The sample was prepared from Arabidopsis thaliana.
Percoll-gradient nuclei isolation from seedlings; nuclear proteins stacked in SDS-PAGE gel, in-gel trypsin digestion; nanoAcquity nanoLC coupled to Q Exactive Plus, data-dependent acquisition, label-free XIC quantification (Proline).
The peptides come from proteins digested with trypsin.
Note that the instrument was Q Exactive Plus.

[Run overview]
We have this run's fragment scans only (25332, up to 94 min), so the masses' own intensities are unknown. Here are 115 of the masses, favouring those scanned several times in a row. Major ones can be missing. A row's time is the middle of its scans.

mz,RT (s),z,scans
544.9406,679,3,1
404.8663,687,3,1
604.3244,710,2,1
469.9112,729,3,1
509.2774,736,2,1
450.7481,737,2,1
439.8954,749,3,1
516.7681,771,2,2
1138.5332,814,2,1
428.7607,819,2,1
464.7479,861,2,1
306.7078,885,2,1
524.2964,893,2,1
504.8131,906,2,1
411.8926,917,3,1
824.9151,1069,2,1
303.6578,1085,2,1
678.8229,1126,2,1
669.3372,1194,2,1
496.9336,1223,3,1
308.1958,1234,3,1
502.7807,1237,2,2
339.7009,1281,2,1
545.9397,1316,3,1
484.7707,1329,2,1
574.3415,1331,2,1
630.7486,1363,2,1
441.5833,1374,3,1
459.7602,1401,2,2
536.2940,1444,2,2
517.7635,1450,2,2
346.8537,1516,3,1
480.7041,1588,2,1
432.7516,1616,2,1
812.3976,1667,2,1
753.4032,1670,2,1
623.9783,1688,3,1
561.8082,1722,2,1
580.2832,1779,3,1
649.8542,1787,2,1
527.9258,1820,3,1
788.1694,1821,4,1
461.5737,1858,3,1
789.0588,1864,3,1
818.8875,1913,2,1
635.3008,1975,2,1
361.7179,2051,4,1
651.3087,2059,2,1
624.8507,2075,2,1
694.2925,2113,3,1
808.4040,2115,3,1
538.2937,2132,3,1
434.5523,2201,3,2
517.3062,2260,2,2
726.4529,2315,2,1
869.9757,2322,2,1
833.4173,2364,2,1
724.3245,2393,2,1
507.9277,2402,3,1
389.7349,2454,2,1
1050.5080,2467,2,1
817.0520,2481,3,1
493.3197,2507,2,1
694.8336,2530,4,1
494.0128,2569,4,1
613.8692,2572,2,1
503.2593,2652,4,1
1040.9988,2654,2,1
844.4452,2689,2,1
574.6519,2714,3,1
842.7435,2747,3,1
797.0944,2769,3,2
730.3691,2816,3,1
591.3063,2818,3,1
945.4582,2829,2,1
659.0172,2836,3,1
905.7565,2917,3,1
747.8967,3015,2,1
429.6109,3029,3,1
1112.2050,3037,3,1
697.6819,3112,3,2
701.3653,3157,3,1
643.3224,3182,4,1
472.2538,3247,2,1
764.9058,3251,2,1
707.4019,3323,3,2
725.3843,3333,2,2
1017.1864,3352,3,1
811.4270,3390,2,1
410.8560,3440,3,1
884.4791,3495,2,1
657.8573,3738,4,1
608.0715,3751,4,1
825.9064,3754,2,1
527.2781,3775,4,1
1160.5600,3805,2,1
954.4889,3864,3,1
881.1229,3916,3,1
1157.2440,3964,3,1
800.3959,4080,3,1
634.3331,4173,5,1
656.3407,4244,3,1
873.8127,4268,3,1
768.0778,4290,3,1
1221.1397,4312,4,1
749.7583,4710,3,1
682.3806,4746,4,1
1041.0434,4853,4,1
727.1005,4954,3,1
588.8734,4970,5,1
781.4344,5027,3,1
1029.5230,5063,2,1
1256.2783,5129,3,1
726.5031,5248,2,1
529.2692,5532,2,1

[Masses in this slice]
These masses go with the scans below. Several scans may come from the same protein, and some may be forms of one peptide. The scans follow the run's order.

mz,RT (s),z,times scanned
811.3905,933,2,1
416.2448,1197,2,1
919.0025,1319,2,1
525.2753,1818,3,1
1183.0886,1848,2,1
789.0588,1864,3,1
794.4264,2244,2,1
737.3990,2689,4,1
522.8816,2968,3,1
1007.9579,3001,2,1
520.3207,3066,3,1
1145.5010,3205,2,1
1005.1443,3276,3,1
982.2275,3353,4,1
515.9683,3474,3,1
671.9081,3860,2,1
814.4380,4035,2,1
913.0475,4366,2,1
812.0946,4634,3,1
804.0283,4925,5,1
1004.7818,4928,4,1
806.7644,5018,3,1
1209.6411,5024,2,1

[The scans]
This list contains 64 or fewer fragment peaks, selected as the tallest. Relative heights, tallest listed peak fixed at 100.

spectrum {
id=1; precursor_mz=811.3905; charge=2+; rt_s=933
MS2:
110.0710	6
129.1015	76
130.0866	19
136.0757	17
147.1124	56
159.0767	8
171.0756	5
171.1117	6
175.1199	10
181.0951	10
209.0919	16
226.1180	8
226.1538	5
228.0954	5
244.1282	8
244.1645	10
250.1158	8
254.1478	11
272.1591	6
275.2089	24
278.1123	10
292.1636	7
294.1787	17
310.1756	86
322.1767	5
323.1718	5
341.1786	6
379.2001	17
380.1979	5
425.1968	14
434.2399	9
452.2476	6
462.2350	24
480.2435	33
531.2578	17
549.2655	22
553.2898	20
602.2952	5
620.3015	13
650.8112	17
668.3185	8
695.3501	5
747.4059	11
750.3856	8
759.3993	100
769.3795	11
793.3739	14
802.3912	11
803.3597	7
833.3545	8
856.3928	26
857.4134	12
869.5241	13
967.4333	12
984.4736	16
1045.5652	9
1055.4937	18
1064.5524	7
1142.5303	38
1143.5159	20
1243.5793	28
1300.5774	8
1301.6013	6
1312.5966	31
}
Identified fragments: 147.1124 = y1 +K, 310.1756 = y2 +Y, 425.1968 = y3 +D, 553.2898 = y4 +K, 668.3185 = y5 +D, 769.3795 = y6 +T, 856.3928 = y7 +S, 984.4736 = y8 +Q, 1055.4937 = y9 +A, 1142.5303 = y10 +S, 1243.5793 = y11 +T, 1300.5774 = y12 +G, 650.8112 = y12++, 209.0919 = b2 +[Gln->pyro-Glu]-QP, 322.1767 = b3 +I, 379.2001 = b4 +G, 480.2435 = b5 +T, 1312.5966 = b13, 129.1015 = y1-H2O, 130.0866 = y1-NH3, 292.1636 = y2-H2O, 967.4333 = y8-NH3, 462.2350 = b5-H2O, 549.2655 = b6-H2O, 620.3015 = b7-H2O, 181.0951 = a2, 294.1787 = a3, 452.2476 = a5, 802.3912 = precursor-H2O++, 159.0767 = GT internal, 171.1117 = IG internal, 244.1282 = DK internal, 254.1478 = IGT-H2O internal, 272.1591 = IGT internal, 136.0757 = Y immonium
Possible sequences:
- [Gln->pyro-Glu]-QPIGTSAQSTDKDYK (very high, 99%)
Source protein: Probable aquaporin PIP1-4 (PIP1.4, Q39196)

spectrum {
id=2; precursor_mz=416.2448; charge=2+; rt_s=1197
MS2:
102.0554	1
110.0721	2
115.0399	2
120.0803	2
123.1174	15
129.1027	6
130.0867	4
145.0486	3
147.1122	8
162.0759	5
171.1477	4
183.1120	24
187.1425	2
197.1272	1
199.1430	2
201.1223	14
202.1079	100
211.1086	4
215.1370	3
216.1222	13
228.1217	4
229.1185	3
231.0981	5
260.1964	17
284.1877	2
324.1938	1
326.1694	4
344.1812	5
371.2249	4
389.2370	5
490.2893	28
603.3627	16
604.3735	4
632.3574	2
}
Identified fragments: 147.1122 = y1 +K, 260.1964 = y2 +L, 389.2370 = y3 +E, 490.2893 = y4 +T, 603.3627 = y5 +I, 229.1185 = b2 +EV, 129.1027 = y1-H2O, 130.0867 = y1-NH3, 371.2249 = y3-H2O, 211.1086 = b2-H2O, 324.1938 = b3-H2O, 102.0554 = a1, 201.1223 = a2, 326.1694 = ITE-H2O internal, 344.1812 = ITE internal
Possible sequences:
- EVITELK (moderate, 70%)
- EVLTELK (very low, 25%)
Source protein: 5-methyltetrahydropteroyltriglutamate--homocysteine methyltransferase 1 (MS1, O50008) (or a close relative)

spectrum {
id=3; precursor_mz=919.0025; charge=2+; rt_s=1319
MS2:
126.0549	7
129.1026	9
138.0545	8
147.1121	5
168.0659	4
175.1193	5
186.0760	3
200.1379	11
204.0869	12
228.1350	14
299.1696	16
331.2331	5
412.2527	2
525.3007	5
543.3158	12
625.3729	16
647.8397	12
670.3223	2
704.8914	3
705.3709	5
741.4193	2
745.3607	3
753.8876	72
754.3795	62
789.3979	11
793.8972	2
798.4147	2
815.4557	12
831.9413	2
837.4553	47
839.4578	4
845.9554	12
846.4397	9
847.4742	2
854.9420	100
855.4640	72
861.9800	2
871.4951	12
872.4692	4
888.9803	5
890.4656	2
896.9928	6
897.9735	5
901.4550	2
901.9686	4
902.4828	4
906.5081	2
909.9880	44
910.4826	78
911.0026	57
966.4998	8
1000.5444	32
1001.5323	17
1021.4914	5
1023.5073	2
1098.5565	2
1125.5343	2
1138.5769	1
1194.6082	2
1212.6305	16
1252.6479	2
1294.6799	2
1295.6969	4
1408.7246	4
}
Identified fragments: 147.1121 = y1 +K, 331.2331 = y3 +AL, 543.3158 = y5 +PD, 871.4951 = y8 +ATR, 1000.5444 = y9 +E, 1212.6305 = y11 +PD, 861.9800 = y16++, 228.1350 = b2 +NI, 299.1696 = b3 +A, 412.2527 = b4 +I, 625.3729 = b6 +GR, 837.4553 = b8 +PD, 966.4998 = b9 +E, 1138.5769 = b11 +AT, 1294.6799 = b12 +R, 647.8397 = b12++, 753.8876 = b14++ +PD, 789.3979 = b15++ +A, 845.9554 = b16++ +L, 129.1026 = y1-H2O, 525.3007 = y5-H2O, 1098.5565 = y10-NH3, 1194.6082 = y11-H2O, 1408.7246 = y13-NH3, 745.3607 = b14-NH3++, 200.1379 = a2, 909.9880 = precursor-H2O++, 910.4826 = precursor-NH3++
Possible sequences:
- NIAIGRPDEATRPDALK (very high, 99%)
Source protein: Aquaporin TIP1-1 (TIP1-1, P25818)

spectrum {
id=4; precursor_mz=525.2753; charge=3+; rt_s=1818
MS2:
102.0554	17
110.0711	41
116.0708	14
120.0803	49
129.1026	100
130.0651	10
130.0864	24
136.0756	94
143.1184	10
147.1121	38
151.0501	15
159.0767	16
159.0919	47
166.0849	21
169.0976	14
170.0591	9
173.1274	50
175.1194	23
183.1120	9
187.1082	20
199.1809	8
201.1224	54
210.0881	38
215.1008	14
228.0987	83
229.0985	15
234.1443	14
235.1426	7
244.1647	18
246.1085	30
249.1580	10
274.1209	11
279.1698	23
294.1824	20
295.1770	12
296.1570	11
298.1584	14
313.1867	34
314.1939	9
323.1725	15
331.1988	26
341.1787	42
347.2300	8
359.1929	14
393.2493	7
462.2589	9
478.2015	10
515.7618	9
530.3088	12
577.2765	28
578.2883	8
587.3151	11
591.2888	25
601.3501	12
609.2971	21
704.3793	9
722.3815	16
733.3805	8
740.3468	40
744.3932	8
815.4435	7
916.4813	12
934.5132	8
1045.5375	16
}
Identified fragments: 147.1121 = y1 +K, 587.3151 = y7, 159.0767 = b2 +TG, 246.1085 = b3 +S, 129.1026 = y1-H2O, 130.0864 = y1-NH3, 187.1082 = y2-NH3, 228.0987 = b3-H2O
Possible sequences:
- TGSGSGRKAGAGSAPAGGK (low, 60%)
- TGTLTRNLM[Oxidation]EFFK (very low, 5%)
Source protein: Hydroxyproline-rich glycoprotein family protein (AN1_LOCUS5086, A0A654ELK7), if the peptide is right

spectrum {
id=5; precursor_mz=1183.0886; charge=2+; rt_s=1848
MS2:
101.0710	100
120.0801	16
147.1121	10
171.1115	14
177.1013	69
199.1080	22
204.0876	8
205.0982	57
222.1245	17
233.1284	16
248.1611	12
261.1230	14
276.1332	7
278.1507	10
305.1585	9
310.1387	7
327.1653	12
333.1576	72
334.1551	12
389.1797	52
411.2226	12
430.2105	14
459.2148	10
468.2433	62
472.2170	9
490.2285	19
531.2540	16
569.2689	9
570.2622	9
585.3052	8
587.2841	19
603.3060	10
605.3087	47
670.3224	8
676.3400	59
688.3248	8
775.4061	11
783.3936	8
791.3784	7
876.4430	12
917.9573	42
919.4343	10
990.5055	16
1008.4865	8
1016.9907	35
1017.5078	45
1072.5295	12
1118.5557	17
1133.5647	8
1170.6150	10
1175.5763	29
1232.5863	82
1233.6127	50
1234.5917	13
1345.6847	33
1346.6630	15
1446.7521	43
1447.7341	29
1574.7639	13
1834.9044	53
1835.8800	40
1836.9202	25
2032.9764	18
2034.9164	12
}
Identified fragments: 147.1121 = y1 +K, 248.1611 = y2 +T, 411.2226 = y3 +Y, 468.2433 = y4 +G, 605.3087 = y5 +H, 676.3400 = y6 +A, 775.4061 = y7 +V, 876.4430 = y8 +T, 990.5055 = y9 +N, 1118.5557 = y11 +GA, 1175.5763 = y12 +G, 1232.5863 = y13 +G, 1345.6847 = y14 +L, 1446.7521 = y15 +T, 1574.7639 = y16 +Q, 1834.9044 = y18 +PY, 917.9573 = y18++, 2032.9764 = y20 +PT, 1016.9907 = y20++, 205.0982 = b2 +GF, 333.1576 = b3 +Q, 430.2105 = b4 +P, 531.2540 = b5 +T, 791.3784 = b7 +PY, 919.4343 = b8 +Q, 1133.5647 = b10 +TL, 587.2841 = y5-H2O, 1008.4865 = y20-NH3++, 1072.5295 = y21-NH3++, 177.1013 = a2, 305.1585 = a3, 171.1115 = LG internal, 199.1080 = PT internal, 233.1284 = PY-CO internal, 261.1230 = PY internal, 276.1332 = FQ internal, 327.1653 = QPT internal, 389.1797 = PYQ internal, 490.2285 = TPYQ internal, 688.3248 = PTPYQT internal, 101.0710 = Q immonium, 120.0801 = F immonium
Possible sequences:
- GFQPTPYQTLGGGANTVAHGYTK (very high, 99%)
Source protein: Probable aquaporin PIP1-4 (PIP1.4, Q39196)

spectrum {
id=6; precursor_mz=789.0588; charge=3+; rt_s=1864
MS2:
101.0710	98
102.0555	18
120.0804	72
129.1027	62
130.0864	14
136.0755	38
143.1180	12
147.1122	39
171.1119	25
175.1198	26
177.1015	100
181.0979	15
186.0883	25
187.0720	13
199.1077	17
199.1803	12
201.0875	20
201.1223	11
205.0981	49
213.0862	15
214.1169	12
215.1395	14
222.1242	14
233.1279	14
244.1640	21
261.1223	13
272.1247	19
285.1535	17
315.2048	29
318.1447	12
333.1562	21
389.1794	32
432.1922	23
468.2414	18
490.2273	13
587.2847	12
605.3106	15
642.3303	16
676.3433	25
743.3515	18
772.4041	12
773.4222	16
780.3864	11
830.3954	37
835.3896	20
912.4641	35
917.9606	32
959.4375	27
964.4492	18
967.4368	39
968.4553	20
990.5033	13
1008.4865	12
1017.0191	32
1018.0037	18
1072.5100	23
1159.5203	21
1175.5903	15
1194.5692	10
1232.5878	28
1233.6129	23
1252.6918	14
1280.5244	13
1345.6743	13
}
Same neutral mass as scan 5, in a different charge state and at about the same time. Recurring here: that scan's y4, y5, y6, y9, y12, y13, y14 and y18++.
Identified fragments: 147.1122 = y1 +K, 468.2414 = y4 +GYT, 605.3106 = y5 +H, 676.3433 = y6 +A, 990.5033 = y9 +NTV, 1175.5903 = y12 +GGA, 1232.5878 = y13 +G, 1345.6743 = y14 +L, 917.9606 = y18++, 1017.0191 = y20++ +PT, 205.0981 = b2 +GF, 333.1562 = b3 +Q, 129.1027 = y1-H2O, 130.0864 = y1-NH3, 587.2847 = y5-H2O, 1008.4865 = y20-NH3++, 1072.5100 = y21-NH3++, 177.1015 = a2, 186.0883 = GGA internal, 490.2273 = TPYQ internal, 101.0710 = Q immonium, 120.0804 = F immonium, 136.0755 = Y immonium
Possible sequences:
- GFQPTPYQTLGGGANTVAHGYTK (very high, 99%)
Source protein: Probable aquaporin PIP1-4 (PIP1.4, Q39196)

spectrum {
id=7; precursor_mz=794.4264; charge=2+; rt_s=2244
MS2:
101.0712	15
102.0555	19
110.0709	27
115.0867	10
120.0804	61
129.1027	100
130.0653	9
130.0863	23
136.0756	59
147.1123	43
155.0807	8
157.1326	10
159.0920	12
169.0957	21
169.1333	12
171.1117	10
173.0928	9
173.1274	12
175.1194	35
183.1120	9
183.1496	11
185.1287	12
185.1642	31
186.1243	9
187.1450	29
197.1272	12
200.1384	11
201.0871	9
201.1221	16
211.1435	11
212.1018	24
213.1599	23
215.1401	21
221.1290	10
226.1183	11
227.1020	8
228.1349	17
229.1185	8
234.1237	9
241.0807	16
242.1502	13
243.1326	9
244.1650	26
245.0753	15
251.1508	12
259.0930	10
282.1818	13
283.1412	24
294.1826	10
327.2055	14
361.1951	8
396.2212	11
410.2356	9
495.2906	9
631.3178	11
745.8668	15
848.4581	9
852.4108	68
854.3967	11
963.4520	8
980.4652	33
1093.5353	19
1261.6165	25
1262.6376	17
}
Identified fragments: 175.1194 = y1 +R, 852.4108 = y7, 980.4652 = y8 +Q, 1093.5353 = y9 +I, 1261.6165 = y11 +PA, 631.3178 = y11++, 213.1599 = b2 +VI, 327.2055 = b3 +N, 495.2906 = b5 +PA, 963.4520 = y8-NH3, 185.1642 = a2, 282.1818 = PAI internal, 283.1412 = NPA internal, 396.2212 = INPA internal, 101.0712 = Q immonium, 120.0804 = F immonium
Possible sequences:
- VINPAIQPSVFC[Carbamidomethyl]SR (high, 90%)
Source protein: CBS domain-containing protein CBSX3, mitochondrial (CBSX3, Q9LEV3)

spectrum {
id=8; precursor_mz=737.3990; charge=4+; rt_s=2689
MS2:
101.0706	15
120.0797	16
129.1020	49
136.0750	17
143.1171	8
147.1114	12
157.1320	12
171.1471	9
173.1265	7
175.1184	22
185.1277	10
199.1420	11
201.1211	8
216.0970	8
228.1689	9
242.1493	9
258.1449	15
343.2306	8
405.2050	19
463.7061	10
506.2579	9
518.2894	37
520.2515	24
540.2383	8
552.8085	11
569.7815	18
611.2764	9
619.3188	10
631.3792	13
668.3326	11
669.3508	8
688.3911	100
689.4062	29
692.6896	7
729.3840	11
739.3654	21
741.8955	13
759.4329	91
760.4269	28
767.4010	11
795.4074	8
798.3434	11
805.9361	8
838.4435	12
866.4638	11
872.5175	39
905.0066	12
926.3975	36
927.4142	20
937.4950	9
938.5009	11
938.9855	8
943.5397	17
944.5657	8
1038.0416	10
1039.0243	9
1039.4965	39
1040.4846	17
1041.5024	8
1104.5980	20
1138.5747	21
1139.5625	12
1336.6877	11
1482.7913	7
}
Identified fragments: 175.1184 = y1 +R, 405.2050 = y3 +TE, 518.2894 = y4 +I, 631.3792 = y5 +I, 688.3911 = y6 +G, 759.4329 = y7 +A, 872.5175 = y8 +L, 943.5397 = y9 +A, 1482.7913 = y14, 741.8955 = y14++, 805.9361 = y15++ +K, 905.0066 = y17++ +VV, 798.3434 = b7, 926.3975 = b9 +GA, 463.7061 = b9++, 1039.4965 = b10 +L, 520.2515 = b10++, 1138.5747 = b11 +V, 569.7815 = b11++, 619.3188 = b12++ +V, 1336.6877 = b13 +V, 938.5009 = b18++, 1038.0416 = b20++ +QA, 157.1320 = AL-CO internal, 171.1471 = VV-CO internal, 185.1277 = AL internal, 199.1420 = VV internal, 228.1689 = VK internal, 242.1493 = GAL internal, 540.2383 = PGEQQ internal, 611.2764 = PGEQQA internal, 101.0706 = Q immonium
Possible sequences:
- SMTQHNVGALVVVKPGEQQALAGIITER (very high, 99%)
Source protein: CBS domain-containing protein CBSX3, mitochondrial (CBSX3, Q9LEV3)

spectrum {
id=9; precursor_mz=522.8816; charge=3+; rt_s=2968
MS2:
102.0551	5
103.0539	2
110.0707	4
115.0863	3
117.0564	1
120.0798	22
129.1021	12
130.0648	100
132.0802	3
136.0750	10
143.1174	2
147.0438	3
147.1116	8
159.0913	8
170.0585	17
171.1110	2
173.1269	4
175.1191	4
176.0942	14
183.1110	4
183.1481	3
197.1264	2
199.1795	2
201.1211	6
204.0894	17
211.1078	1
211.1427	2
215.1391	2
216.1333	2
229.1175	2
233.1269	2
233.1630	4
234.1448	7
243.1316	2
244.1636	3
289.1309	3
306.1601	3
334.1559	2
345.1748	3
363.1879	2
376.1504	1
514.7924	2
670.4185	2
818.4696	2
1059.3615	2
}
Identified fragments: -
Possible sequences: no peptide assigned

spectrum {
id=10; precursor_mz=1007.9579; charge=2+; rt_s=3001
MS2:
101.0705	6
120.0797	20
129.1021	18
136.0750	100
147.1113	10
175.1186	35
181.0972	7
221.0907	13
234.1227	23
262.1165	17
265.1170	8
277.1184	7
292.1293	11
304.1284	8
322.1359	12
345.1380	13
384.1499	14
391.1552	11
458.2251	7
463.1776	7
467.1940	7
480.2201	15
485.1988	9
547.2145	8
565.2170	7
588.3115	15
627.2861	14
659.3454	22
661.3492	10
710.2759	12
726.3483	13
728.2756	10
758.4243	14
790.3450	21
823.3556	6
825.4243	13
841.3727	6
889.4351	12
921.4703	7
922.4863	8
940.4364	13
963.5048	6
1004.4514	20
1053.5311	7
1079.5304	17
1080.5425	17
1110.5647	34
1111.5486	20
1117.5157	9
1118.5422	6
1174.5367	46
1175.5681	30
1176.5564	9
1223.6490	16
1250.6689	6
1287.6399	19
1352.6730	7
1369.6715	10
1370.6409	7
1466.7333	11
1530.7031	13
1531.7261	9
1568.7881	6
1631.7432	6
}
Identified fragments: 175.1186 = y1 +R, 480.2201 = y4 +SM[Oxidation]A, 627.2861 = y5 +F, 790.3450 = y6 +Y, 889.4351 = y7 +V, 1004.4514 = y8 +D, 1117.5157 = y9 +L, 1174.5367 = y10 +G, 1287.6399 = y11 +I, 1530.7031 = y14 +GGE, 1631.7432 = y15 +T, 221.0907 = b2 +YG, 384.1499 = b3 +Y, 485.1988 = b4 +T, 728.2756 = b7 +GGE, 841.3727 = b8 +I, 726.3483 = y6-CH4SO, 1053.5311 = y9-CH4SO, 1352.6730 = y12-CH4SO, 467.1940 = b4-H2O, 710.2759 = b7-H2O, 823.3556 = b8-H2O, 1370.6409 = b13-H2O, 265.1170 = YT internal, 304.1284 = GYT-H2O internal, 322.1359 = GYT internal, 345.1380 = TGGE internal, 120.0797 = F immonium, 136.0750 = Y immonium
Possible sequences:
- YGYTGGEIGLDVYFSM[Oxidation]AR (high, 90%)
Source protein: 5-methyltetrahydropteroyltriglutamate--homocysteine methyltransferase 1 (MS1, O50008)

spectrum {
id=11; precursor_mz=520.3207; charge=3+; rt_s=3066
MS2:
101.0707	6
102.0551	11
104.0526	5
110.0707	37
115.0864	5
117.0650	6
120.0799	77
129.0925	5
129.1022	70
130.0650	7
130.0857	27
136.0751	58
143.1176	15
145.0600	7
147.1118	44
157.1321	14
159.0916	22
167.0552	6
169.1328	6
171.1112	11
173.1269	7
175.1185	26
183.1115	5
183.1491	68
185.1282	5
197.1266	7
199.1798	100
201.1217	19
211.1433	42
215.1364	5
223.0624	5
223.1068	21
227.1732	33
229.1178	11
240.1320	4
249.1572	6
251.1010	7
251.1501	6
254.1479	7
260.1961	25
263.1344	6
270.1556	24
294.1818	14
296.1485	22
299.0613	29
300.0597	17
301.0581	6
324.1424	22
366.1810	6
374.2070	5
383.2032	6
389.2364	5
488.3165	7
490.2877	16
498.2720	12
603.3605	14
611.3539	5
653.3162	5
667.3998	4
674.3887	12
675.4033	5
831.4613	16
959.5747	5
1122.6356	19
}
Identified fragments: 147.1118 = y1 +K, 260.1961 = y2 +L, 389.2364 = y3 +E, 490.2877 = y4 +T, 603.3605 = y5 +I, 831.4613 = y7 +EV, 959.5747 = y8 +K, 1122.6356 = y9 +Y, 227.1732 = b2 +IL, 129.1022 = y1-H2O, 130.0857 = y1-NH3, 199.1798 = a2, 374.2070 = PIY internal, 102.0551 = E immonium, 136.0751 = Y immonium
Possible sequences:
- ILPIYKEVITELK (very high, 99%)
Source protein: 5-methyltetrahydropteroyltriglutamate--homocysteine methyltransferase 1 (MS1, O50008)

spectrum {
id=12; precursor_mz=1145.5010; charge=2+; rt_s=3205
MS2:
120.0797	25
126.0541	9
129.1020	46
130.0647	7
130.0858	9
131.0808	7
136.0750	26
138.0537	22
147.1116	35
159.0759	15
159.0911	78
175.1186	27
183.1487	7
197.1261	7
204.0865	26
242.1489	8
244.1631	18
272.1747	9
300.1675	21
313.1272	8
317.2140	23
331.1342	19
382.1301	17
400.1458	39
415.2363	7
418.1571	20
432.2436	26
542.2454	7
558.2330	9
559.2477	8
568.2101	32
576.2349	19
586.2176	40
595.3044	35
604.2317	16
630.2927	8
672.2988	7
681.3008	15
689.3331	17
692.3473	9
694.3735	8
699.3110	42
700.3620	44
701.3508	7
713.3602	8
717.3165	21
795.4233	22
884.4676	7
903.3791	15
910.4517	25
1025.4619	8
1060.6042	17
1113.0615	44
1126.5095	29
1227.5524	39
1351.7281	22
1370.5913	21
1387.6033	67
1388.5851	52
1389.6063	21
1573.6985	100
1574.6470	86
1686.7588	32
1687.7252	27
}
Identified fragments: 147.1116 = y1 +K, 317.2140 = y3 +AV, 432.2436 = y4 +D, 595.3044 = y5 +Y, 694.3735 = y6 +V, 795.4233 = y7 +T, 910.4517 = y8 +D, 1025.4619 = y9 +D, 1126.5095 = y10 +T, 1227.5524 = y11 +T, 1387.6033 = y12 +C[Carbamidomethyl], 1573.6985 = y13 +W, 1686.7588 = y14 +L, 159.0759 = b2 +SA, 418.1571 = b5 +DGS, 604.2317 = b6 +W, 717.3165 = b7 +L, 903.3791 = b8 +W, 129.1020 = y1-H2O, 130.0858 = y1-NH3, 1370.5913 = y12-NH3, 400.1458 = b5-H2O, 586.2176 = b6-H2O, 699.3110 = b7-H2O, 131.0808 = a2, 576.2349 = a6, 272.1747 = WL-CO internal, 300.1675 = WL internal, 136.0750 = Y immonium, 159.0911 = W immonium
Possible sequences:
- SADGSWLWC[Carbamidomethyl]TTDDTVYDAVK (very high, 99%)
Source protein: CBS domain-containing protein CBSX3, mitochondrial (CBSX3, Q9LEV3)

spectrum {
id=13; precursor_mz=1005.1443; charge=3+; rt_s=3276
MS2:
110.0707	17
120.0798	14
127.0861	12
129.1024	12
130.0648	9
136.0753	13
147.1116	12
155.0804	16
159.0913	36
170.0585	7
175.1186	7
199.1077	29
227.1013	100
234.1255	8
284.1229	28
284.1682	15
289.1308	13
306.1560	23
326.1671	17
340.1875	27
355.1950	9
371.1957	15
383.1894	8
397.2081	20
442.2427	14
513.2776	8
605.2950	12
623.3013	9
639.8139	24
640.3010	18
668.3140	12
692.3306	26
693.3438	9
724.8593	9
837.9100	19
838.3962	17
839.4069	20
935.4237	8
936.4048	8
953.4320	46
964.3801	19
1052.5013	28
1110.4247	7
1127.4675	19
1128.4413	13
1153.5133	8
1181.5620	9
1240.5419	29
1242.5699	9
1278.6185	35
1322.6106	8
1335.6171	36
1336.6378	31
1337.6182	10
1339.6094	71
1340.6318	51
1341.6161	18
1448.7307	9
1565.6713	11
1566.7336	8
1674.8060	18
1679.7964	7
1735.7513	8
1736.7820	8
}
Identified fragments: 147.1116 = y1 +K, 284.1682 = y2 +H, 442.2427 = y4 +AS, 605.2950 = y5 +Y, 692.3306 = y6 +S, 839.4069 = y7 +F, 953.4320 = y8 +N, 1052.5013 = y9 +V, 1181.5620 = y10 +E, 1278.6185 = y11 +P, 639.8139 = y11++, 1335.6171 = y12 +G, 668.3140 = y12++, 1448.7307 = y13 +L, 724.8593 = y13++, 1674.8060 = y15 +PE, 837.9100 = y15++, 1340.6318 = y23++, 964.3801 = b7, 1127.4675 = b8 +Y, 1240.5419 = b9 +I, 1339.6094 = b10 +V, 129.1024 = y1-H2O, 935.4237 = y8-H2O, 936.4048 = y8-NH3, 1110.4247 = b8-NH3, 306.1560 = a2, 127.0861 = GP-CO internal, 155.0804 = GP internal, 199.1077 = PE-CO internal, 227.1013 = PE internal, 284.1229 = GPE internal, 326.1671 = VPE internal, 340.1875 = PEL internal, 383.1894 = GPEV internal, 397.2081 = PELG internal, 513.2776 = HYIV internal, 623.3013 = PELGPE internal, 110.0707 = H immonium, 120.0798 = F immonium, 136.0753 = Y immonium, 159.0913 = W immonium
Possible sequences:
- WFDTNYHYIVPELGPEVNFSYASHK (very high, 99%)
Source protein: 5-methyltetrahydropteroyltriglutamate--homocysteine methyltransferase 1 (MS1, O50008)

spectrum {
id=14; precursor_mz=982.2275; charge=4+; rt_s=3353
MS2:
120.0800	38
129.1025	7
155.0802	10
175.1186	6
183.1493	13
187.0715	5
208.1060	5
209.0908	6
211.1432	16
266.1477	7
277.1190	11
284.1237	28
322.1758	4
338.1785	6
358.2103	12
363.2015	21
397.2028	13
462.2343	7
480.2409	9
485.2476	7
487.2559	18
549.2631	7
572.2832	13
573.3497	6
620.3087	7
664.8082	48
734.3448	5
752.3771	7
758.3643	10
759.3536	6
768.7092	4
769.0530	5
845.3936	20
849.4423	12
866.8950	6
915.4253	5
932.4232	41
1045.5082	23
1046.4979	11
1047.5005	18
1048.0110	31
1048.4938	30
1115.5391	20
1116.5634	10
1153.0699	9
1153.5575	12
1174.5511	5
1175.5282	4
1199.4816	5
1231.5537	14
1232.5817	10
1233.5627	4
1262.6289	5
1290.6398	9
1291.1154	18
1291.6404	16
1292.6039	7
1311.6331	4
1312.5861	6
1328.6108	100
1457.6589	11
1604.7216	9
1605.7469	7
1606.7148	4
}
Identified fragments: 175.1186 = y1 +R, 338.1785 = y2 +Y, 485.2476 = y3 +F, 572.2832 = y4 +S, 758.3643 = y5 +W, 845.3936 = y6 +S, 932.4232 = y7 +S, 1045.5082 = y8 +L, 1174.5511 = y9 +E, 1231.5537 = y10 +G, 1328.6108 = y11 +P, 664.8082 = y11++, 1457.6589 = y12 +E, 1604.7216 = y13 +F, 1153.5575 = y20++, 1048.4938 = y27+++, 208.1060 = b2-H2O, 209.0908 = b2-NH3, 322.1758 = b3-NH3, 480.2409 = b5-NH3, 1311.6331 = b13-H2O, 1312.5861 = b13-NH3, 866.8950 = b16-NH3++, 915.4253 = b17-NH3++, 1047.5005 = b20-H2O++, 1048.0110 = b20-NH3++, 1153.0699 = b22-NH3++, 1290.6398 = b24-H2O++, 1291.1154 = b24-NH3++, 155.0802 = PG internal, 183.1493 = PI-CO internal, 187.0715 = GE internal, 211.1432 = PI internal, 266.1477 = PPA internal, 277.1190 = FE internal, 284.1237 = EPG internal, 358.2103 = PLF internal, 363.2015 = PPPA internal, 487.2559 = PLFE internal, 120.0800 = F immonium
Possible sequences:
- QPIGTSAQSTDKDYKEPPPAPLFEPGELSSWSFYR (high, 90%)
Source protein: Probable aquaporin PIP1-4 (PIP1.4, Q39196)

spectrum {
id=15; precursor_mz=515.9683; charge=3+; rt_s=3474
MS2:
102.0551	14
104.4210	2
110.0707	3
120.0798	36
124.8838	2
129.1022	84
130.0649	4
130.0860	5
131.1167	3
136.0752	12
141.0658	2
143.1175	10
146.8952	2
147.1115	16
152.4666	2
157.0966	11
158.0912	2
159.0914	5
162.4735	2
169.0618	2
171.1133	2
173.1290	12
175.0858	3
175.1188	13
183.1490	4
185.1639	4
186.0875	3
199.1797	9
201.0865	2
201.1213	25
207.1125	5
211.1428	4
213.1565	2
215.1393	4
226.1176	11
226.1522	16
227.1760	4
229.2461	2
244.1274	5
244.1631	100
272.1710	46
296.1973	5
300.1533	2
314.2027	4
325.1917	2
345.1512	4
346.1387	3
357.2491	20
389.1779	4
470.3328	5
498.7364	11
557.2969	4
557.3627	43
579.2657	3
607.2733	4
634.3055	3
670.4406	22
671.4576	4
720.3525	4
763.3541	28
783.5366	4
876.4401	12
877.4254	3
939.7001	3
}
Identified fragments: 147.1115 = y1 +K, 244.1631 = y2 +P, 357.2491 = y3 +L, 470.3328 = y4 +L, 557.3627 = y5 +S, 670.4406 = y6 +L, 783.5366 = y7 +L, 157.0966 = b2 +GV, 244.1274 = b5++ +DKS, 634.3055 = b6 +F, 763.3541 = b7 +E, 876.4401 = b8 +L, 130.0860 = y1-NH3, 226.1522 = y2-H2O, 129.1022 = a2, 173.1290 = LS-CO internal, 183.1490 = LP-CO internal, 199.1797 = LL-CO internal, 201.1213 = LS internal, 211.1428 = LP internal, 227.1760 = LL internal, 296.1973 = LLS-H2O internal, 314.2027 = LLS internal, 102.0551 = E immonium, 120.0798 = F immonium
Possible sequences:
- GVDKSFELLSLLPK (very high, 99%)
Source protein: 5-methyltetrahydropteroyltriglutamate--homocysteine methyltransferase 1 (MS1, O50008)

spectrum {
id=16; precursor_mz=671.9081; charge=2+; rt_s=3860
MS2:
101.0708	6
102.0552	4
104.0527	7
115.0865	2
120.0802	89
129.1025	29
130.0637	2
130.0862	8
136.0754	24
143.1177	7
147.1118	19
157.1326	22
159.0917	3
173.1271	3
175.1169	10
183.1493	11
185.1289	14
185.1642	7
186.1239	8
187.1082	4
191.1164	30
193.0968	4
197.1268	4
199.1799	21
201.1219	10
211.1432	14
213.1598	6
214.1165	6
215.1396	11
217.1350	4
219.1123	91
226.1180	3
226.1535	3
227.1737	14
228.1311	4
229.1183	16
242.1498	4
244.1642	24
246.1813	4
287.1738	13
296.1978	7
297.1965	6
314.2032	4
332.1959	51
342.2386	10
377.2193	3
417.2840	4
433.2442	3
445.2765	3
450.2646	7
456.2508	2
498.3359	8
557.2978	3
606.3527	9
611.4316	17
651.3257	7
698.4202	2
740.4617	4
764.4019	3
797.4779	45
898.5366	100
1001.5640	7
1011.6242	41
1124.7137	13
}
Identified fragments: 342.2386 = y3 +PLI, 498.3359 = y4 +R, 611.4316 = y5 +L, 740.4617 = y6 +E, 797.4779 = y7 +G, 898.5366 = y8 +T, 1011.6242 = y9 +L, 1124.7137 = y10 +L, 219.1123 = b2 +FA, 332.1959 = b3 +L, 445.2765 = b4 +L, 1001.5640 = b9, 606.3527 = b11++ +PL, 227.1737 = y2-H2O, 191.1164 = a2, 417.2840 = a4, 157.1326 = AL-CO internal, 183.1493 = PL-CO internal, 185.1289 = AL internal, 197.1268 = LT-H2O internal, 211.1432 = PL internal, 215.1396 = LT internal, 102.0552 = E immonium, 120.0802 = F immonium
Possible sequences:
- FALLTGELRPLI (very high, 99%)
Source protein: Uncharacterized protein AT4g38370 (F22I13.140, Q9SVE8)

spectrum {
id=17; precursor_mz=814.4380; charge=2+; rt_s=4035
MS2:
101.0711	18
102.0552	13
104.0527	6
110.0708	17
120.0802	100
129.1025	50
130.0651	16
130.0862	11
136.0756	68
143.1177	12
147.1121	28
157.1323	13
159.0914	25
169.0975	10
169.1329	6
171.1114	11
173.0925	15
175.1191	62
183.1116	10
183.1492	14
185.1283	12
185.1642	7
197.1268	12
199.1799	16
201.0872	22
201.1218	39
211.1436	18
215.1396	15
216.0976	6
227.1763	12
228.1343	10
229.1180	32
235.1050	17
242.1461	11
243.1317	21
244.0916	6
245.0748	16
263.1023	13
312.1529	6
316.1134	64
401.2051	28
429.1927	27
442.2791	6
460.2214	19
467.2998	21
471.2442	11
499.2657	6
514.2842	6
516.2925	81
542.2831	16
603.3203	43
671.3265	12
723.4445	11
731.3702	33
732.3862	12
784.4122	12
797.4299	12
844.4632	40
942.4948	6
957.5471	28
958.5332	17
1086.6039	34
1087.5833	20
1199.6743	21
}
Identified fragments: 175.1191 = y1 +R, 516.2925 = y4 +PPF, 603.3203 = y5 +S, 731.3702 = y6 +Q, 844.4632 = y7 +L, 957.5471 = y8 +L, 1086.6039 = y9 +E, 1199.6743 = y10 +L, 201.0872 = b2 +AE, 316.1134 = b3 +D, 429.1927 = b4 +I, 542.2831 = b5 +L, 671.3265 = b6 +E, 784.4122 = b7 +L, 499.2657 = y4-NH3, 173.0925 = a2, 401.2051 = a4, 514.2842 = a5, 199.1799 = IL-CO internal, 201.1218 = DI-CO internal, 215.1396 = LE-CO internal, 216.0976 = QS internal, 227.1763 = IL internal, 229.1180 = DI internal, 243.1317 = LE internal, 245.0748 = ED internal, 471.2442 = EDIL internal, 101.0711 = Q immonium, 102.0552 = E immonium, 120.0802 = F immonium
Possible sequences:
- AEDILELLQSPPFR (very high, 99%)
Source protein: 26S proteasome regulatory subunit RPN13 (RPN13, O48726)

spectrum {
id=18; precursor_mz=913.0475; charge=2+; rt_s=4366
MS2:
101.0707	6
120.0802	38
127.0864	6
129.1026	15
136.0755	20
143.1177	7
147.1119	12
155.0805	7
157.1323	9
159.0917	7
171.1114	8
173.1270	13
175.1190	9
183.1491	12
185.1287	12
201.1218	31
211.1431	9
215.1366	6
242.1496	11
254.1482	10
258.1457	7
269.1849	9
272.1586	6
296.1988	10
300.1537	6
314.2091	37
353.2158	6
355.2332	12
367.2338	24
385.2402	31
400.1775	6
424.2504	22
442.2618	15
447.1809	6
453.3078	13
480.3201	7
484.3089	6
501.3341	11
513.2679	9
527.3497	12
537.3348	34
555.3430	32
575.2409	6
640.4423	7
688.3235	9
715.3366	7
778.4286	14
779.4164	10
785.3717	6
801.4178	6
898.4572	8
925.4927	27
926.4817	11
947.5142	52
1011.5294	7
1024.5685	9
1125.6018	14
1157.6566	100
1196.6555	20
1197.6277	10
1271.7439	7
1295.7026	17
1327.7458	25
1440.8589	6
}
Identified fragments: 147.1119 = y1 +K, 501.3341 = y4 +QLL, 779.4164 = y6 +YD, 947.5142 = y8 +PA, 1157.6566 = y10 +PI, 1327.7458 = y12 +GL, 1440.8589 = y13 +L, 201.1218 = b2 +SL, 314.2091 = b3 +L, 385.2402 = b4 +A, 555.3430 = b6 +LG, 129.1026 = y1-H2O, 484.3089 = y4-NH3, 296.1988 = b3-H2O, 367.2338 = b4-H2O, 480.3201 = b5-H2O, 537.3348 = b6-H2O, 173.1270 = a2, 527.3497 = a6, 143.1177 = LG-CO internal, 157.1323 = LA-CO internal, 171.1114 = LG internal, 183.1491 = LP-CO internal, 185.1287 = LA internal, 211.1431 = LP internal, 242.1496 = QL internal, 355.2332 = QLL internal, 447.1809 = PAYD internal, 575.2409 = PAYDQ internal, 688.3235 = PAYDQL internal, 101.0707 = Q immonium, 136.0755 = Y immonium
Possible sequences:
- SLLALGLPIPAYDQLLK (very high, 99%)
Source protein: Glycine--tRNA ligase, chloroplastic/mitochondrial 2 (EDD1, Q8L785)

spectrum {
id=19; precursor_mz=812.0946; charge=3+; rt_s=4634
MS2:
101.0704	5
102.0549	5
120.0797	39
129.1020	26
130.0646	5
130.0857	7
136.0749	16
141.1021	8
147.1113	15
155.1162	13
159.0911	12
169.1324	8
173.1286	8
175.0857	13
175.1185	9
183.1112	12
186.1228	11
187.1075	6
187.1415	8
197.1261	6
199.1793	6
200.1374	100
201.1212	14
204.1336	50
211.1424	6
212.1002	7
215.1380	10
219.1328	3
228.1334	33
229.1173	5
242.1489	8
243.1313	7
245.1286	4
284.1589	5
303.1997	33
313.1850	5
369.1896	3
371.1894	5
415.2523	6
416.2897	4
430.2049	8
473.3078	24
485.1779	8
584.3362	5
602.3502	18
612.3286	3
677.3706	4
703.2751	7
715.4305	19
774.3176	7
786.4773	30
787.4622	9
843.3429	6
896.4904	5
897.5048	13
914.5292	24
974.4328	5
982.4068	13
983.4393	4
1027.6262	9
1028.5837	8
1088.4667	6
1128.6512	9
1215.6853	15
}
Identified fragments: 147.1113 = y1 +K, 204.1336 = y2 +G, 303.1997 = y3 +V, 416.2897 = y4 +I, 473.3078 = y5 +G, 602.3502 = y6 +E, 715.4305 = y7 +L, 786.4773 = y8 +A, 914.5292 = y9 +Q, 1027.6262 = y10 +L, 1128.6512 = y11 +T, 1215.6853 = y12 +S, 228.1334 = b2 +NI, 430.2049 = b3 +W[Oxidation], 129.1020 = y1-H2O, 130.0857 = y1-NH3, 186.1228 = y2-H2O, 187.1075 = y2-NH3, 584.3362 = y6-H2O, 897.5048 = y9-NH3, 1088.4667 = b10-H2O, 200.1374 = a2, 173.1286 = SL-CO internal, 183.1112 = SL-H2O internal, 187.1415 = TL-CO internal, 197.1261 = TL-H2O internal, 201.1212 = SL internal, 215.1380 = TL internal, 242.1489 = LQ internal, 243.1313 = LE internal, 313.1850 = LQA internal, 371.1894 = ALEG internal, 415.2523 = LSTL internal, 101.0704 = Q immonium, 102.0549 = E immonium, 120.0797 = F immonium, 159.0911 = W immonium
Possible sequences:
- NIW[Oxidation]ANDFAASLSTLQALEGIVGK (high, 90%)
Source protein: 5-methyltetrahydropteroyltriglutamate--homocysteine methyltransferase 1 (MS1, O50008)

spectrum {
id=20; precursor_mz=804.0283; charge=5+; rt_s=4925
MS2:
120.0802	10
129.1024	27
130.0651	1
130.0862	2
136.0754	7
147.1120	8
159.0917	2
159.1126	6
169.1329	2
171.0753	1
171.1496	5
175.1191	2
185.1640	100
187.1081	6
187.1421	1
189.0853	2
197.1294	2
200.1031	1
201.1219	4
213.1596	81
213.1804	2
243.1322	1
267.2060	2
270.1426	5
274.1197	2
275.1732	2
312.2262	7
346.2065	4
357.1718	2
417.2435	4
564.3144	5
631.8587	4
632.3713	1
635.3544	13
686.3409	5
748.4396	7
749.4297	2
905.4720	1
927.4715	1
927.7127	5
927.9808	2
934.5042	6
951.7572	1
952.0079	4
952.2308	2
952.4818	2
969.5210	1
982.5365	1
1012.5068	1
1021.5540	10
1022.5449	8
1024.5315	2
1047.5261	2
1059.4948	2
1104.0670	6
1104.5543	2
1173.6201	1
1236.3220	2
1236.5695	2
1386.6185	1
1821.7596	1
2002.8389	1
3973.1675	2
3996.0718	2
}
Identified fragments: 147.1120 = y1 +K, 275.1732 = y2 +Q, 346.2065 = y3 +A, 417.2435 = y4 +A, 564.3144 = y5 +F, 635.3544 = y6 +A, 748.4396 = y7 +L, 934.5042 = y8 +W, 1021.5540 = y9 +S, 631.8587 = y11++ +IK, 982.5365 = y17++, 1104.0670 = y19++ +NE, 213.1596 = b2 +LV, 312.2262 = b3 +V, 129.1024 = y1-H2O, 130.0862 = y1-NH3, 185.1640 = a2, 159.1126 = VS-CO internal, 171.0753 = ST-H2O internal, 187.1081 = VS internal, 189.0853 = ST internal, 200.1031 = AQ internal, 201.1219 = SL internal, 243.1322 = EI internal, 274.1197 = SW internal, 120.0802 = F immonium, 159.0917 = W immonium
Possible sequences:
- LVVSTSC[Carbamidomethyl]SLLHTAVDLINETKLDDEIKSWLAFAAQK (high, 90%)
Source protein: 5-methyltetrahydropteroyltriglutamate--homocysteine methyltransferase 1 (MS1, O50008)

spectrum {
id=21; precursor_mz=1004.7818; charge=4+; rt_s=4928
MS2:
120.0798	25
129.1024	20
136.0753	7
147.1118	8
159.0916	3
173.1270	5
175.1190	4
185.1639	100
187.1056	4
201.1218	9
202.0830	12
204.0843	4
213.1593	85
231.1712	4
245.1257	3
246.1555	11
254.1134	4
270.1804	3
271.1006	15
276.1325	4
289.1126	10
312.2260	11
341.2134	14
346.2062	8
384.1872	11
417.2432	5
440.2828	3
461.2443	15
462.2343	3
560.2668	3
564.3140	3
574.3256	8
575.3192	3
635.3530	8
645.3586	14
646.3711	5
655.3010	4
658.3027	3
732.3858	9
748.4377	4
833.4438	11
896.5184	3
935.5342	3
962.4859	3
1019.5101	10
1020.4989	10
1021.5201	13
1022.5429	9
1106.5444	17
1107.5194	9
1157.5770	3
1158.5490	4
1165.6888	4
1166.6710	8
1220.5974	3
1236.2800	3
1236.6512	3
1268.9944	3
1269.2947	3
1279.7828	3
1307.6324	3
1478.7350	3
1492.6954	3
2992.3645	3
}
Same neutral mass as scan 20, in a different charge state and at about the same time. Shared peaks include scan 20's b2, b3, y1, y3, y4, y5, y6 and y7.
Identified fragments: 147.1118 = y1 +K, 346.2062 = y3 +AQ, 417.2432 = y4 +A, 564.3140 = y5 +F, 635.3530 = y6 +A, 748.4377 = y7 +L, 575.3192 = y10++ +KSW, 213.1593 = b2 +LV, 312.2260 = b3 +V, 129.1024 = y1-H2O, 185.1639 = a2, 173.1270 = SL-CO internal, 187.1056 = VS internal, 201.1218 = SL internal, 341.2134 = LIN internal, 120.0798 = F immonium, 159.0916 = W immonium
Possible sequences:
- LVVSTSC[Carbamidomethyl]SLLHTAVDLINETKLDDEIKSWLAFAAQK (high, 90%)
Source protein: 5-methyltetrahydropteroyltriglutamate--homocysteine methyltransferase 1 (MS1, O50008)

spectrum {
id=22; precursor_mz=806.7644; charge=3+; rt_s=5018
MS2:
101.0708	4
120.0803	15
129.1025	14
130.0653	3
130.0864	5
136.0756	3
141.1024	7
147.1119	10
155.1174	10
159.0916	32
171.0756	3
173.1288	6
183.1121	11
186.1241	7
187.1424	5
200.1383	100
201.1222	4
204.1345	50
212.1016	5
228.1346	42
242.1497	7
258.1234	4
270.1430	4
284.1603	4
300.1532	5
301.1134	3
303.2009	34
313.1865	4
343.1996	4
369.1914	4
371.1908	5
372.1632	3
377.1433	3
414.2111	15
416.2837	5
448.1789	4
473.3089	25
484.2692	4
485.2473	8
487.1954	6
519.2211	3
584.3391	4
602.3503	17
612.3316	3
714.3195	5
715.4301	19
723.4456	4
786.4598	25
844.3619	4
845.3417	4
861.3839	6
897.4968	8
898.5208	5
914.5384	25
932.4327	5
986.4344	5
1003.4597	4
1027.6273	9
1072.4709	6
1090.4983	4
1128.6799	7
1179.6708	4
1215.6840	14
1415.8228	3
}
Compared with scan 19, this peptide measures about 15.99 Da lighter. The peaks in common include scan 19's y4, y5, y6, y7, y8, y9, y10 and y12. Shifted by that mass: that scan's b3 to 414.2111.
Identified fragments: 147.1119 = y1 +K, 204.1345 = y2 +G, 303.2009 = y3 +V, 416.2837 = y4 +I, 473.3089 = y5 +G, 602.3503 = y6 +E, 715.4301 = y7 +L, 786.4598 = y8 +A, 914.5384 = y9 +Q, 1027.6273 = y10 +L, 1128.6799 = y11 +T, 1215.6840 = y12 +S, 1415.8228 = y14 +SL, 228.1346 = b2 +NI, 414.2111 = b3 +W, 485.2473 = b4 +A, 714.3195 = b6 +ND, 861.3839 = b7 +F, 932.4327 = b8 +A, 1003.4597 = b9 +A, 1090.4983 = b10 +S, 129.1025 = y1-H2O, 130.0864 = y1-NH3, 186.1241 = y2-H2O, 584.3391 = y6-H2O, 897.4968 = y9-NH3, 844.3619 = b7-NH3, 986.4344 = b9-NH3, 1072.4709 = b10-H2O, 200.1383 = a2, 173.1288 = SL-CO internal, 183.1121 = SL-H2O internal, 201.1222 = SL internal, 242.1497 = LQ internal, 258.1234 = WA internal, 300.1532 = LEG internal, 301.1134 = AND internal, 313.1865 = LQA internal, 343.1996 = TLQ internal, 371.1908 = ALEG internal, 372.1632 = WAN internal, 377.1433 = NDF internal, 448.1789 = ANDF internal, 487.1954 = WAND internal, 101.0708 = Q immonium, 120.0803 = F immonium, 159.0916 = W immonium
Possible sequences:
- NIWANDFAASLSTLQALEGIVGK (very high, 99%)
Source protein: 5-methyltetrahydropteroyltriglutamate--homocysteine methyltransferase 1 (MS1, O50008)

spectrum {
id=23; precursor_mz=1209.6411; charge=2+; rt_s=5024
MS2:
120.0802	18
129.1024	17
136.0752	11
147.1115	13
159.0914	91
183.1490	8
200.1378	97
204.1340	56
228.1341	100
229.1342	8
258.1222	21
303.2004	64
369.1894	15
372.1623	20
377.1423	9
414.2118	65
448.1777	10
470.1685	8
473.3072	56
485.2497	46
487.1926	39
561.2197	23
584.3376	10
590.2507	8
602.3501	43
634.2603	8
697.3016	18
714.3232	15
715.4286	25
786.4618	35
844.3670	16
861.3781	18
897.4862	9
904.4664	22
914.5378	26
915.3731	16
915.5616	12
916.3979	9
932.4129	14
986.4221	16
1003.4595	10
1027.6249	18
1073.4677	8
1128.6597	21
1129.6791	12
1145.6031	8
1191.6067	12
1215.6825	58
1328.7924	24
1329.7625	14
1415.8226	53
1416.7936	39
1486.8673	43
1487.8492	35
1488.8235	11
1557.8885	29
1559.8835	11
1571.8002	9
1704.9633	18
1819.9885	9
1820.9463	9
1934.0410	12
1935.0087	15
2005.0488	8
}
Same neutral mass as scan 22, at another charge and at about the same time. Shared peaks include that scan's y6, y7, y8, y9, y10, y11, y12 and y14.
Identified fragments: 147.1115 = y1 +K, 204.1340 = y2 +G, 303.2004 = y3 +V, 473.3072 = y5 +GI, 602.3501 = y6 +E, 715.4286 = y7 +L, 786.4618 = y8 +A, 914.5378 = y9 +Q, 1027.6249 = y10 +L, 1128.6597 = y11 +T, 1215.6825 = y12 +S, 1328.7924 = y13 +L, 1415.8226 = y14 +S, 1486.8673 = y15 +A, 1557.8885 = y16 +A, 1704.9633 = y17 +F, 1819.9885 = y18 +D, 1934.0410 = y19 +N, 2005.0488 = y20 +A, 228.1341 = b2 +NI, 414.2118 = b3 +W, 485.2497 = b4 +A, 714.3232 = b6 +ND, 861.3781 = b7 +F, 932.4129 = b8 +A, 1003.4595 = b9 +A, 129.1024 = y1-H2O, 584.3376 = y6-H2O, 897.4862 = y9-NH3, 697.3016 = b6-NH3, 844.3670 = b7-NH3, 986.4221 = b9-NH3, 1073.4677 = b10-NH3, 200.1378 = a2, 258.1222 = WA internal, 377.1423 = NDF internal, 487.1926 = WAND internal, 120.0802 = F immonium, 159.0914 = W immonium
Possible sequences:
- NIWANDFAASLSTLQALEGIVGK (very high, 99%)
Source protein: 5-methyltetrahydropteroyltriglutamate--homocysteine methyltransferase 1 (MS1, O50008)

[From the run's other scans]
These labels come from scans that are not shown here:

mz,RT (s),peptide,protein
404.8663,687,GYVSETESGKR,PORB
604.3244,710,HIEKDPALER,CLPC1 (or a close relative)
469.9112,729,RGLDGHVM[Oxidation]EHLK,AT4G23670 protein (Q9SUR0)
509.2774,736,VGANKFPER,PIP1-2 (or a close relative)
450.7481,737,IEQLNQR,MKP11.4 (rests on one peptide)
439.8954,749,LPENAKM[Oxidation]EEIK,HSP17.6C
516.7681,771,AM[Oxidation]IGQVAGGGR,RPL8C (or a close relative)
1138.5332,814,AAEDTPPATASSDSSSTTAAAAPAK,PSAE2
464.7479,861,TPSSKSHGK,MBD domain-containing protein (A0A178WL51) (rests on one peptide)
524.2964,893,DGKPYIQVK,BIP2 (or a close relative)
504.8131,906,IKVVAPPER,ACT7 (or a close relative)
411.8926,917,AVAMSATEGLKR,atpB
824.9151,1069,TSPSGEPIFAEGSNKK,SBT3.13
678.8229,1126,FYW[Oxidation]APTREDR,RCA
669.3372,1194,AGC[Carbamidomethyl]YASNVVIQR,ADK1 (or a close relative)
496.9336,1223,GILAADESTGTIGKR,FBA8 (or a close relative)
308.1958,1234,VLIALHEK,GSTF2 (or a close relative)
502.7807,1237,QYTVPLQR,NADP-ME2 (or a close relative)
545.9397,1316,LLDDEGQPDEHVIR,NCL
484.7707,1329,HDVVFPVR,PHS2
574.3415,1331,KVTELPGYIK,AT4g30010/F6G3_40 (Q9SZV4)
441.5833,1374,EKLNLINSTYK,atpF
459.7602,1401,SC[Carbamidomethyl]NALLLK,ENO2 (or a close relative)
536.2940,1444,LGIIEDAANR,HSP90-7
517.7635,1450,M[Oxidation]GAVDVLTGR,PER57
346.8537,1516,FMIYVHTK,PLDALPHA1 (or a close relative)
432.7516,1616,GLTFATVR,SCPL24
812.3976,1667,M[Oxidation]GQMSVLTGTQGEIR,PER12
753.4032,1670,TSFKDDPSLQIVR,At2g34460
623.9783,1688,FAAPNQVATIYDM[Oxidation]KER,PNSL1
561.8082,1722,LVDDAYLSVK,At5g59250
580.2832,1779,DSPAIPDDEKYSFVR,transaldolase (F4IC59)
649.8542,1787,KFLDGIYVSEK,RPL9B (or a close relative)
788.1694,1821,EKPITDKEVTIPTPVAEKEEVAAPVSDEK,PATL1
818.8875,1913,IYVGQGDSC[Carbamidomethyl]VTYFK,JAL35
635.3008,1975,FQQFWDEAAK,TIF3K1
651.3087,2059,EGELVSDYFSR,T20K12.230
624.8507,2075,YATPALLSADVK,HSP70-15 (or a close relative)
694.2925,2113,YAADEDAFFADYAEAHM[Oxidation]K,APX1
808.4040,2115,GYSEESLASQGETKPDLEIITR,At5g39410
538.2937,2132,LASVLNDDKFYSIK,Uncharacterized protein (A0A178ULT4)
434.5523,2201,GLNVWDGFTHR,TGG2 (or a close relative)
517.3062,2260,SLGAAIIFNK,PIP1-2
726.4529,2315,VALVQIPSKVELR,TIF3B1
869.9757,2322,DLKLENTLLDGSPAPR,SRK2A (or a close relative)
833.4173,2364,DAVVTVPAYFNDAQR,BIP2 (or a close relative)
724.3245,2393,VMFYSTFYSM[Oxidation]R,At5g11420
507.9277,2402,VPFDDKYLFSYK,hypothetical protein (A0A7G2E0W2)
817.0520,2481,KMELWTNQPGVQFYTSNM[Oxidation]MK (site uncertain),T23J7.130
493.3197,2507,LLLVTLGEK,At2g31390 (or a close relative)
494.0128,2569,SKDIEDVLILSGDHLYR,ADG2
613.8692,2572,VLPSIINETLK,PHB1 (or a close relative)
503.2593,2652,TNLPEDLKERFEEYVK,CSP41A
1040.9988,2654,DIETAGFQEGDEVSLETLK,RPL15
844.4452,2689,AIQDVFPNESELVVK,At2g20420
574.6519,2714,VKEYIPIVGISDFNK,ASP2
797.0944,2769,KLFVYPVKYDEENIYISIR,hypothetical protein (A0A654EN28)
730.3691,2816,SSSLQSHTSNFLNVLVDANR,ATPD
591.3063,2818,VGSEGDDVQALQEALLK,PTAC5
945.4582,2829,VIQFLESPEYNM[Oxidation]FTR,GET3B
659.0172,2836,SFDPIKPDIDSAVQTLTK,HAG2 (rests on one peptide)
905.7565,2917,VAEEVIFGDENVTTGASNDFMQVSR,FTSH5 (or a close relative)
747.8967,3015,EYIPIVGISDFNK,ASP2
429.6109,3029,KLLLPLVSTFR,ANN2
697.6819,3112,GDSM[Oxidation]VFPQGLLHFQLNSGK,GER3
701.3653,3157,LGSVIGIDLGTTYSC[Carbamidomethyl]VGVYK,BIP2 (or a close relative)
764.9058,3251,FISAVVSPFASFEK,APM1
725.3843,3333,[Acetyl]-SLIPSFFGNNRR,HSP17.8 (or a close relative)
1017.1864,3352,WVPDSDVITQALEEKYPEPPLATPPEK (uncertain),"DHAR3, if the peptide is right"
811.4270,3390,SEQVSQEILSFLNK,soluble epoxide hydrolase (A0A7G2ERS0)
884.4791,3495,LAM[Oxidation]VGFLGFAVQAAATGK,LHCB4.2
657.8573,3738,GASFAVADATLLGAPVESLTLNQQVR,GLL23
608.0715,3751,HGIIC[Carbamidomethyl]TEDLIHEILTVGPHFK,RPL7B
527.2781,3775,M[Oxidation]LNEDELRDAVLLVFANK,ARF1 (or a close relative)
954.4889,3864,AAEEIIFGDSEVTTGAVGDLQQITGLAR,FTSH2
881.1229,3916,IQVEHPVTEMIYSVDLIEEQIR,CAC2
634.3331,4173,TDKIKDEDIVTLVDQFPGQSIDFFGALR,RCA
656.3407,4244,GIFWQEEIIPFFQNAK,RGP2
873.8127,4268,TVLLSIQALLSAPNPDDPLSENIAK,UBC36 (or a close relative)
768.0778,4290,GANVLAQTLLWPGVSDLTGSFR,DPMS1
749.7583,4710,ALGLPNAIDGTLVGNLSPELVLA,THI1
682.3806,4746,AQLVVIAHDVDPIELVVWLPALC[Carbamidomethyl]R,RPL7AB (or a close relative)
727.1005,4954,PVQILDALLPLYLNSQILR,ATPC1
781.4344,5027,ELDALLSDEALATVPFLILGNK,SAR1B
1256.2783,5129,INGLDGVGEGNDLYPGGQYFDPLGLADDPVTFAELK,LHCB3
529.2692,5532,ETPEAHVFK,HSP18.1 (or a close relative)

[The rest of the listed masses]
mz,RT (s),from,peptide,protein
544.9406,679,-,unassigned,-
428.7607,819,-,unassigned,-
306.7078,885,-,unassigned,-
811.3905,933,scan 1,[Gln->pyro-Glu]-QPIGTSAQSTDKDYK,PIP1.4
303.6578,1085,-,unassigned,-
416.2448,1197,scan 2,EVITELK (I or L uncertain),MS1 (or a close relative)
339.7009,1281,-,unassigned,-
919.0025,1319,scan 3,NIAIGRPDEATRPDALK,TIP1-1
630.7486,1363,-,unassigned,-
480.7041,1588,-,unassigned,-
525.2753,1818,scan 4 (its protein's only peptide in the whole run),TGSGSGRKAGAGSAPAGGK (uncertain),"Hydroxyproline-rich glycoprotein family protein (A0A654ELK7), if the peptide is right (rests on one peptide)"
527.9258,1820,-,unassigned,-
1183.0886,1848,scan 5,GFQPTPYQTLGGGANTVAHGYTK,PIP1.4
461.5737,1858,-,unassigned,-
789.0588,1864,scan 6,GFQPTPYQTLGGGANTVAHGYTK,PIP1.4
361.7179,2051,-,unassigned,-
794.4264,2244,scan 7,VINPAIQPSVFC[Carbamidomethyl]SR,CBSX3
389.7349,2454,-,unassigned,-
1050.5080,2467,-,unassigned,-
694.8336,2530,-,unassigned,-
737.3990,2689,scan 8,SMTQHNVGALVVVKPGEQQALAGIITER,CBSX3
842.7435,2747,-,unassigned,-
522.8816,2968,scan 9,unassigned,-
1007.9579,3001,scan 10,YGYTGGEIGLDVYFSM[Oxidation]AR,MS1
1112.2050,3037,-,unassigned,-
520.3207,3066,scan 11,ILPIYKEVITELK,MS1
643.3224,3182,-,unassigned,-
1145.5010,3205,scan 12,SADGSWLWC[Carbamidomethyl]TTDDTVYDAVK,CBSX3
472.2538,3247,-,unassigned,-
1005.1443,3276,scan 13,WFDTNYHYIVPELGPEVNFSYASHK,MS1
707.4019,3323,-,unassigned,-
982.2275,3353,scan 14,QPIGTSAQSTDKDYKEPPPAPLFEPGELSSWSFYR,PIP1.4
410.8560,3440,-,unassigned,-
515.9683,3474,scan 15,GVDKSFELLSLLPK,MS1
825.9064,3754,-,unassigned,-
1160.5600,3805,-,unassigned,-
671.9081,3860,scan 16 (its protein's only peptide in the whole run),FALLTGELRPLI,F22I13.140 (rests on one peptide)
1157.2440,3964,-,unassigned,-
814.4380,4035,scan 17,AEDILELLQSPPFR,RPN13
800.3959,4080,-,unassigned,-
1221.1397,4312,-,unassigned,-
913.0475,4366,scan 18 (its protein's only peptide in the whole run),SLLALGLPIPAYDQLLK,EDD1 (rests on one peptide)
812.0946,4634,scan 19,NIW[Oxidation]ANDFAASLSTLQALEGIVGK,MS1
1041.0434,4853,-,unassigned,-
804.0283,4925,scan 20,LVVSTSC[Carbamidomethyl]SLLHTAVDLINETKLDDEIKSWLAFAAQK,MS1
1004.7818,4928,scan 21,LVVSTSC[Carbamidomethyl]SLLHTAVDLINETKLDDEIKSWLAFAAQK,MS1
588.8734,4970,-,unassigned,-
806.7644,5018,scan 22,NIWANDFAASLSTLQALEGIVGK,MS1
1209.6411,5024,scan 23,NIWANDFAASLSTLQALEGIVGK,MS1
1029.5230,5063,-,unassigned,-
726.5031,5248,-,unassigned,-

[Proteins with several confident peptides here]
- Scans 1, 5, 6 and 14: 3 peptides of Probable aquaporin PIP1-4 (PIP1.4, Q39196). These scans cover residues 19-53 and 153-175 of its 287 residues.
- Scans 2, 10, 11, 13, 15, 19, 20, 21, 22 and 23: 7 peptides of 5-methyltetrahydropteroyltriglutamate--homocysteine methyltransferase 1 (MS1, O50008). These scans cover residues 82-99, 112-136, 170-196, 297-319 and 322-357 of its 765 residues. 1 of the peptides could also come from a close relative.
- Scans 7, 8 and 12: 3 peptides of CBS domain-containing protein CBSX3, mitochondrial (CBSX3, Q9LEV3). These scans cover residues 25-38 and 67-114 of its 206 residues.